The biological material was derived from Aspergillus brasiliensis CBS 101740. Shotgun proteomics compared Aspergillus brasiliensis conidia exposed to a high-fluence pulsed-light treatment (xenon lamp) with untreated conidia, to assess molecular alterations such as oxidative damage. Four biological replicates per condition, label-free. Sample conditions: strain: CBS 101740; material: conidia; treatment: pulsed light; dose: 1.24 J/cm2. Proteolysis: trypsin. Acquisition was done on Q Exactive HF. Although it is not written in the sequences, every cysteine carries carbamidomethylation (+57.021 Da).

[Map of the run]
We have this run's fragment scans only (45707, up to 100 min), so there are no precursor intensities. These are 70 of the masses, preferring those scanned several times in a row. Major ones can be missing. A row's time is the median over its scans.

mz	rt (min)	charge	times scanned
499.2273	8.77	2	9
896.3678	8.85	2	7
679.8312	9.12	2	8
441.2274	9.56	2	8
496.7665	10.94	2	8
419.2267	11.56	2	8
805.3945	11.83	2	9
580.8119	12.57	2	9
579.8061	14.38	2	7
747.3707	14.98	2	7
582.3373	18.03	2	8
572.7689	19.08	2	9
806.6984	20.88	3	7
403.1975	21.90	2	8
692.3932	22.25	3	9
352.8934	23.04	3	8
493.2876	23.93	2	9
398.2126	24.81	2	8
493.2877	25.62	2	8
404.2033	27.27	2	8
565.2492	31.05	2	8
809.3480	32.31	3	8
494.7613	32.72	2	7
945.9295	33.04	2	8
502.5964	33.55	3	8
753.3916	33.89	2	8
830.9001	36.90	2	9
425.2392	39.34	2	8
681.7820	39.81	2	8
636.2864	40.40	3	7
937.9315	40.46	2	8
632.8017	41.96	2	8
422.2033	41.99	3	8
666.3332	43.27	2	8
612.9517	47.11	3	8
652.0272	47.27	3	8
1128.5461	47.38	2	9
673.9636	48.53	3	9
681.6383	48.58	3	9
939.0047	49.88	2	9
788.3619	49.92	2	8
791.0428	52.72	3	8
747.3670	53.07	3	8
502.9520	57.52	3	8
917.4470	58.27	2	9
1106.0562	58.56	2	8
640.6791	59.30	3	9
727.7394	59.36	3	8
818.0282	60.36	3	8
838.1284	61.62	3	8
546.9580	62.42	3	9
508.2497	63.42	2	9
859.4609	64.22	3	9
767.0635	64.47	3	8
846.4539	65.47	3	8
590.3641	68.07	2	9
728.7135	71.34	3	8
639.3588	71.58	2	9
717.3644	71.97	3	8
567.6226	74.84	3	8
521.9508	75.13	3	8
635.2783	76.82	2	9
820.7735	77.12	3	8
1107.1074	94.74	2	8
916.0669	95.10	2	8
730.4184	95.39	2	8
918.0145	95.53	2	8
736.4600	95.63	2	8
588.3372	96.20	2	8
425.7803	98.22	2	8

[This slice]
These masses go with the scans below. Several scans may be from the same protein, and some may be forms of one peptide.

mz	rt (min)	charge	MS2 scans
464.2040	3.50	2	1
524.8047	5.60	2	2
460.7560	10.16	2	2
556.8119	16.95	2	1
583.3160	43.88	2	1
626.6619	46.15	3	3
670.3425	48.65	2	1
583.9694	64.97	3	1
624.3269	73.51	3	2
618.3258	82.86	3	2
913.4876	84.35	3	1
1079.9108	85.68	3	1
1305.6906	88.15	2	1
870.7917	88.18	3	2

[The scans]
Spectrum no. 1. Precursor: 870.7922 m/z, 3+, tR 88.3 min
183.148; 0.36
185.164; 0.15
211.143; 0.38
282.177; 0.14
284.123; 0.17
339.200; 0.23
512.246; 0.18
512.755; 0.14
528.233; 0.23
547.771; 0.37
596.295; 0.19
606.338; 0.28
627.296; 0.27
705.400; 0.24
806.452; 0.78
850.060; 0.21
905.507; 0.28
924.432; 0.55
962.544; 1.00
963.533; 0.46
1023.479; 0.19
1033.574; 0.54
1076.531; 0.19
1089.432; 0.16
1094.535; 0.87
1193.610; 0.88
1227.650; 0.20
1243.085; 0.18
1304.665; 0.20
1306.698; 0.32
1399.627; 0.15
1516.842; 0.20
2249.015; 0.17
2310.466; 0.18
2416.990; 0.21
Annotation: 606.338 -> y5 | 705.400 -> y6 +V | 806.452 -> y7 +T | 905.507 -> y8 +V | 962.544 -> y9 +G | 1033.574 -> y10 +A | 1193.610 -> y11 +C | 1306.698 -> y12 +L | 1516.842 -> y14 +PL | 627.296 -> b6 | 924.432 -> b9 +PAE | 1094.535 -> b11 +VA | 1304.665 -> b13 +PL | 1076.531 -> b11-H2O | 183.148 -> internal PL-CO | 211.143 -> internal PL | 284.123 -> internal DPA | 528.233 -> internal PSDLD
Candidate sequences: {"VPSDLDPAEVAPLLCAGVTVFNGIR": "90%"}

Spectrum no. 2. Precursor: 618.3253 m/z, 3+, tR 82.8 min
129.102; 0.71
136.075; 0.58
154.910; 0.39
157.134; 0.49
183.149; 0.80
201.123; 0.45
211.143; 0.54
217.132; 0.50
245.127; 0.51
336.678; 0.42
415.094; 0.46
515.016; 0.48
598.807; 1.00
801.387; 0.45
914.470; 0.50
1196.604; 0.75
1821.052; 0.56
Annotation: 336.678 -> y6²⁺ | 801.387 -> y7 +E | 914.470 -> y8 +L | 1196.604 -> y11 +PNA | 598.807 -> y11²⁺ | 245.127 -> b2 +FP | 129.102 -> y1-H2O | 217.132 -> a2 | 183.149 -> internal PL-CO | 201.123 -> internal LS | 211.143 -> internal PL
Candidate sequences: {"FPLLDAPNALEHMLSGK": "90%"}

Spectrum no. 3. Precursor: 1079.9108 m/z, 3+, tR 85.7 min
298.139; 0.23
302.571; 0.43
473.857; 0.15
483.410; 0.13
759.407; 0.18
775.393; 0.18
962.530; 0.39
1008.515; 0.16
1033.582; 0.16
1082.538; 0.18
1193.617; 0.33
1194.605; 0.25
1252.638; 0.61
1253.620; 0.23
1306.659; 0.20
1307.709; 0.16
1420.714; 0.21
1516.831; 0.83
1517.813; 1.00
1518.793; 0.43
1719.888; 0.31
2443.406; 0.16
Annotation: 962.530 -> y9 | 1033.582 -> y10 +A | 1193.617 -> y11 +C | 1516.831 -> y14 +PLL | 1252.638 -> b12 | 775.393 -> b15²⁺ +PAE | 1719.888 -> b17 +VA | 298.139 -> internal PAE
Candidate sequences: {"AEAVVRVPSDLDPAEVAPLLCAGVTVFNGIR at M+2": "60%", "other": "40%"}

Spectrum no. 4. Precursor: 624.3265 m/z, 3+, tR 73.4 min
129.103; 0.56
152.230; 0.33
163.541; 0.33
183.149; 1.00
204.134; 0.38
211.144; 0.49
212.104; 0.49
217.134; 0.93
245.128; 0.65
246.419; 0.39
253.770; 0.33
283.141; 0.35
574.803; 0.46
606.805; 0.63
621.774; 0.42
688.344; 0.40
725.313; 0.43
Annotation: 204.134 -> y2 +GK | 688.344 -> y6 | 606.805 -> y11²⁺ | 245.128 -> b2 +FP | 129.103 -> y1-H2O | 574.803 -> y11-CH4SO²⁺ | 217.134 -> a2 | 283.141 -> internal APN
Candidate sequences: {"FPLLDAPNALEHM[+15.9949]LSGK at M+2": "85%", "other": "15%"}

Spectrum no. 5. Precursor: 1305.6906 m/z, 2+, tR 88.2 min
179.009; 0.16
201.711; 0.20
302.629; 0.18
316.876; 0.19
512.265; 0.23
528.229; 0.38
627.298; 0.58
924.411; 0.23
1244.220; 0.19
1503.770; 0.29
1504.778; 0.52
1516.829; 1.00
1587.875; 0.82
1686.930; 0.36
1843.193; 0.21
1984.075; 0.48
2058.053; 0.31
Annotation: 1516.829 -> y14 | 1587.875 -> y15 +A | 1686.930 -> y16 +V | 1984.075 -> y19 +PAE | 512.265 -> b5 | 627.298 -> b6 +D | 528.229 -> internal PSDLD
Candidate sequences: {"VPSDLDPAEVAPLLCAGVTVFNGIR": "60%", "other": "40%"}

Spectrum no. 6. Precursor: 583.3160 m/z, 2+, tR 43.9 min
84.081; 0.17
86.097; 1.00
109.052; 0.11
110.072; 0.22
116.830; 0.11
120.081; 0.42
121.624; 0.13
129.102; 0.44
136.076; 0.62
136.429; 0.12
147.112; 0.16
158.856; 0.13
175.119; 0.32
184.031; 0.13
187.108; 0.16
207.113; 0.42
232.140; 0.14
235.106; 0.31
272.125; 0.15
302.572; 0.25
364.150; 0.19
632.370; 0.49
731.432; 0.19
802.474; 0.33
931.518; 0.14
Annotation: 175.119 -> y1 +R | 232.140 -> y2 +G | 632.370 -> y6 | 731.432 -> y7 +V | 802.474 -> y8 +A | 931.518 -> y9 +E | 235.106 -> b2 +YA | 364.150 -> b3 +E | 207.113 -> a2 | 187.108 -> internal VS | 272.125 -> internal AEA | 86.097 -> immonium L/I | 136.076 -> immonium Y
Candidate sequences: {"YAEAVSTVLGR": "99%"}

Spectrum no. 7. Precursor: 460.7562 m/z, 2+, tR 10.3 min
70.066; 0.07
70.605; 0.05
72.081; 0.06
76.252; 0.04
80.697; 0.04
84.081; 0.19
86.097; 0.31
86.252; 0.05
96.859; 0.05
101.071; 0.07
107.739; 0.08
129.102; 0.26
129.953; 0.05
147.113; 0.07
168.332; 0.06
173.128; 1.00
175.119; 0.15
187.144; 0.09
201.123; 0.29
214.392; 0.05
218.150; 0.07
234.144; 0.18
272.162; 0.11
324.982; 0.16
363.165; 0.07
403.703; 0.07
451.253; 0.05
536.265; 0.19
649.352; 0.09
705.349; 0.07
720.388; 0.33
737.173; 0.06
Annotation: 147.113 -> y1 +K | 234.144 -> y2 +S | 536.265 -> y6 | 649.352 -> y7 +L | 720.388 -> y8 +A | 201.123 -> b2 +TV | 272.162 -> b3 +A | 129.102 -> y1-H2O | 173.128 -> a2 | 72.081 -> immonium V | 84.081 -> immonium K-NH3 | 86.097 -> immonium L/I
Candidate sequences: {"TVALSSGASK": "99%"}

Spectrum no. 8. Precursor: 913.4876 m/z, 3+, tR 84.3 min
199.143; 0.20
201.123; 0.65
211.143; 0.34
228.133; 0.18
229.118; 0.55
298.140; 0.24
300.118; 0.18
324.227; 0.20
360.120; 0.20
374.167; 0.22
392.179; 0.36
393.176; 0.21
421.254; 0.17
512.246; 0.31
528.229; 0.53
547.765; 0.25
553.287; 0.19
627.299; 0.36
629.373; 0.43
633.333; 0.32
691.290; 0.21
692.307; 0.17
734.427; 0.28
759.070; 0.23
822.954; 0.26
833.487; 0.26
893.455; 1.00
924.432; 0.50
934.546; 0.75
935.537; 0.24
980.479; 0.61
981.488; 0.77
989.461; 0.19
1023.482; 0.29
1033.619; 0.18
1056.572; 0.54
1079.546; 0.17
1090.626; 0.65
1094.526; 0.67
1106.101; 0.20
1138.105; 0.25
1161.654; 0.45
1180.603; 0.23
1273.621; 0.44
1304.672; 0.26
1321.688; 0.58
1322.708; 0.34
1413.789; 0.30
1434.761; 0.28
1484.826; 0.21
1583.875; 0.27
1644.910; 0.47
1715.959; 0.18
Against scan 1, this peptide measures about 128.09 Da heavier. The peaks in common include scan 1's b6, b9, b11 and b13. Moved by the same mass: scan 1's y5 to 734.427 (y6 here), y6 to 833.487 (y7 here), y7 to 934.546 (y8 here), y9 to 1090.626 (y10 here), y10 to 1161.654 (y11 here).
Annotation: 734.427 -> y6 | 833.487 -> y7 +V | 934.546 -> y8 +T | 1033.619 -> y9 +V | 1090.626 -> y10 +G | 1161.654 -> y11 +A | 1321.688 -> y12 +C | 1434.761 -> y13 +L | 1644.910 -> y15 +PL | 822.954 -> y15²⁺ | 1715.959 -> y16 +A | 1056.572 -> y20²⁺ | 627.299 -> b6 | 924.432 -> b9 +PAE | 1023.482 -> b10 +V | 1094.526 -> b11 +A | 1304.672 -> b13 +PL | 228.133 -> internal AGV | 300.118 -> internal PSD | 324.227 -> internal PLL
Candidate sequences: {"VPSDLDPAEVAPLLCAGVTVFNGIRK": "90%"}

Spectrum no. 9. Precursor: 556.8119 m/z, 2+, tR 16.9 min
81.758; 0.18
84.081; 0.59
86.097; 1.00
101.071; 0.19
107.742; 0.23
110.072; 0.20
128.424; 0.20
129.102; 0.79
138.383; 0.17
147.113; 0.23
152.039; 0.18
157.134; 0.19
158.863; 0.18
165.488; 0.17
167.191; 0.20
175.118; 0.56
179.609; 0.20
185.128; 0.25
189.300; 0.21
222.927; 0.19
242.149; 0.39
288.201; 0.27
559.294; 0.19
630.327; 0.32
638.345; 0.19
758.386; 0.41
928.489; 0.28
Annotation: 175.118 -> y1 +R | 559.294 -> y4 +QQQ | 630.327 -> y5 +A | 758.386 -> y6 +Q | 928.489 -> y8 +GL | 185.128 -> b2 +IA | 242.149 -> b3 +G | 157.134 -> a2 | 86.097 -> immonium L/I | 101.071 -> immonium Q
Candidate sequences: {"IAGLQAQQQR": "99%"}

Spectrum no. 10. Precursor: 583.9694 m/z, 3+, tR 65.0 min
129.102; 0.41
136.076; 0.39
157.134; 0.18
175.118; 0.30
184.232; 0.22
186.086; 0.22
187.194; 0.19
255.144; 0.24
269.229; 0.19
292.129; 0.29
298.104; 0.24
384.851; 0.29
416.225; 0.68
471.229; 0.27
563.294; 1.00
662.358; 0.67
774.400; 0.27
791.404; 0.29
Annotation: 175.118 -> y1 +R | 416.225 -> y4 +GSP | 563.294 -> y5 +F | 662.358 -> y6 +V | 791.404 -> y7 +E | 774.400 -> b6 | 255.144 -> y2-NH3 | 186.086 -> internal GQ | 292.129 -> internal QY | 136.076 -> immonium Y
Candidate sequences: {"QQYQLLGQEVFGSPR": "90%"}

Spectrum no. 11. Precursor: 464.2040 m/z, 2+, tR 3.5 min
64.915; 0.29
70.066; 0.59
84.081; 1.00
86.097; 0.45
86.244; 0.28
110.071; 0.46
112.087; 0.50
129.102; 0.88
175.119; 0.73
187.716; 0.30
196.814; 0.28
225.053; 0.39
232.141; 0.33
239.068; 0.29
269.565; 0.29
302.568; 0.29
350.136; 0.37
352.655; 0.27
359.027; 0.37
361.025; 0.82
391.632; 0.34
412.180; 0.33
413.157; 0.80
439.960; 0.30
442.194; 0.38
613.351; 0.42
Annotation: no ion series assigned
Candidate sequences: unidentified

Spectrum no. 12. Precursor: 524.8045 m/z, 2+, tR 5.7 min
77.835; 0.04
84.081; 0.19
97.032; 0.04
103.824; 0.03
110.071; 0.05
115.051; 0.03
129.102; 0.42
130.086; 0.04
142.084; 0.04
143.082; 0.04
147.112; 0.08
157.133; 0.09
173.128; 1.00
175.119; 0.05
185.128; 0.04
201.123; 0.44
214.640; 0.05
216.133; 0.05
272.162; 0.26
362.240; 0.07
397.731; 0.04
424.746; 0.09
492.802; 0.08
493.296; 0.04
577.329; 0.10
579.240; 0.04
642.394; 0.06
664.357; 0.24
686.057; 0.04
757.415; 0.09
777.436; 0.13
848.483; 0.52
Compared with scan 7, this peptide measures about 128.10 Da heavier. Shared peaks include that scan's b2, b3 and y1. Moved by the same mass: scan 7's y2 to 362.240 (y3 here), y6 to 664.357 (y7 here), y7 to 777.436 (y8 here), y8 to 848.483 (y9 here).
Annotation: 147.112 -> y1 +K | 362.240 -> y3 +SK | 577.329 -> y6 +SGA | 664.357 -> y7 +S | 777.436 -> y8 +L | 848.483 -> y9 +A | 424.746 -> y9²⁺ | 201.123 -> b2 +TV | 272.162 -> b3 +A | 129.102 -> y1-H2O | 130.086 -> y1-NH3 | 173.128 -> a2 | 157.133 -> internal AL-CO | 185.128 -> internal AL | 216.133 -> internal SK | 84.081 -> immonium K-NH3
Candidate sequences: {"TVALSSGASKK": "99%"}

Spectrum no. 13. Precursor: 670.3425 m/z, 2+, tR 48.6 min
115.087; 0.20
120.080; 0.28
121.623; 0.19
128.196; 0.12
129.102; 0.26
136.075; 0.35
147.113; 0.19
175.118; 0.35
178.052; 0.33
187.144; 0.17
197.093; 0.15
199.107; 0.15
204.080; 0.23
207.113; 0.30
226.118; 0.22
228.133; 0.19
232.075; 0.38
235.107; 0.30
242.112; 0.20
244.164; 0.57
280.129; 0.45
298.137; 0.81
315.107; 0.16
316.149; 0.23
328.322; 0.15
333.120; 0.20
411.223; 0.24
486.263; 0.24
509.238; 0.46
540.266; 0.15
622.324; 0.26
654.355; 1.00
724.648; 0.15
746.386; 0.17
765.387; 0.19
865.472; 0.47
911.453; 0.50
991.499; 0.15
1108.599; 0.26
Annotation: 147.113 -> y1 +K | 244.164 -> y2 +P | 865.472 -> y7 | 1108.599 -> y10 +TAA | 232.075 -> b2 +AC | 333.120 -> b3 +T | 129.102 -> y1-H2O | 315.107 -> b3-H2O | 204.080 -> a2 | 509.238 -> internal PTYF | 622.324 -> internal PTYFI | 120.080 -> immonium F | 136.075 -> immonium Y
Candidate sequences: {"ACTAAPTYFIPK": "90%"}

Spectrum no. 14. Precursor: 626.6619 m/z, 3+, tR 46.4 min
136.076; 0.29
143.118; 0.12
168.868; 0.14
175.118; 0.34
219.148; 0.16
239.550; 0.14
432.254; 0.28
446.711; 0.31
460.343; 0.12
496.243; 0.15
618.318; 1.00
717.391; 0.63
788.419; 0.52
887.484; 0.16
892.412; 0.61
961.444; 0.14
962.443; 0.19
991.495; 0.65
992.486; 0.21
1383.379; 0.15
Annotation: 175.118 -> y1 +R | 432.254 -> y4 +GVT | 618.318 -> y6 +GE | 717.391 -> y7 +V | 788.419 -> y8 +A | 887.484 -> y9 +V | 892.412 -> b9 | 446.711 -> b9²⁺ | 496.243 -> b10²⁺ +V
Candidate sequences: {"VPGHETVGDVVAVGEGVTR": "90%"}

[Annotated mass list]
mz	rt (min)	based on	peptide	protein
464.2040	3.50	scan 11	unknown	-
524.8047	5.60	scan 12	TVALSSGASKK	Enoyl reductase (ER) domain-containing protein (A0A1L9UD52)
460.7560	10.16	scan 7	TVALSSGASK	Enoyl reductase (ER) domain-containing protein (A0A1L9UD52)
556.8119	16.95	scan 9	IAGLQAQQQR	Structural maintenance of chromosomes protein (A0A1L9UVQ4)
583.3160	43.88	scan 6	YAEAVSTVLGR	Structural maintenance of chromosomes protein (A0A1L9UVQ4)
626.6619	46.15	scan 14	VPGHETVGDVVAVGEGVTR	Enoyl reductase (ER) domain-containing protein (A0A1L9UD52)
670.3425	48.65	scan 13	ACTAAPTYFIPK	PNPLA domain-containing protein (A0A1L9UKX2)
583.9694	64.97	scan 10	QQYQLLGQEVFGSPR	PNPLA domain-containing protein (A0A1L9UKX2)
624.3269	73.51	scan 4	FPLLDAPNALEHM[+15.9949]LSGK at M+2	Enoyl reductase (ER) domain-containing protein (A0A1L9UD52)
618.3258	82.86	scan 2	FPLLDAPNALEHMLSGK	Enoyl reductase (ER) domain-containing protein (A0A1L9UD52)
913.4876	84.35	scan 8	VPSDLDPAEVAPLLCAGVTVFNGIRK	Enoyl reductase (ER) domain-containing protein (A0A1L9UD52)
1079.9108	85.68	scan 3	AEAVVRVPSDLDPAEVAPLLCAGVTVFNGIR at M+2 (uncertain)	Enoyl reductase (ER) domain-containing protein (A0A1L9UD52), if the peptide is right
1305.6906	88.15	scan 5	VPSDLDPAEVAPLLCAGVTVFNGIR (uncertain)	Enoyl reductase (ER) domain-containing protein (A0A1L9UD52), if the peptide is right
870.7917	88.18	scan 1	VPSDLDPAEVAPLLCAGVTVFNGIR	Enoyl reductase (ER) domain-containing protein (A0A1L9UD52)

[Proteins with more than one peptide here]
- Scans 1, 2, 4, 7, 8, 12 and 14: 6 peptides of Enoyl reductase (ER) domain-containing protein (ASPBRDRAFT_131303, A0A1L9UD52). These scans cover residues 62-80, 138-163, 195-205 and 313-329 of its 339 residues. Scans 3 and 5 may belong here too.
- Scans 6 and 9: 2 peptides of Structural maintenance of chromosomes protein (ASPBRDRAFT_51403, A0A1L9UVQ4). These scans cover residues 565-575 and 868-877 of its 1263 residues.
- Scans 10 and 13: 2 peptides of PNPLA domain-containing protein (ASPBRDRAFT_675270, A0A1L9UKX2). These scans cover residues 119-133 and 243-254 of its 480 residues.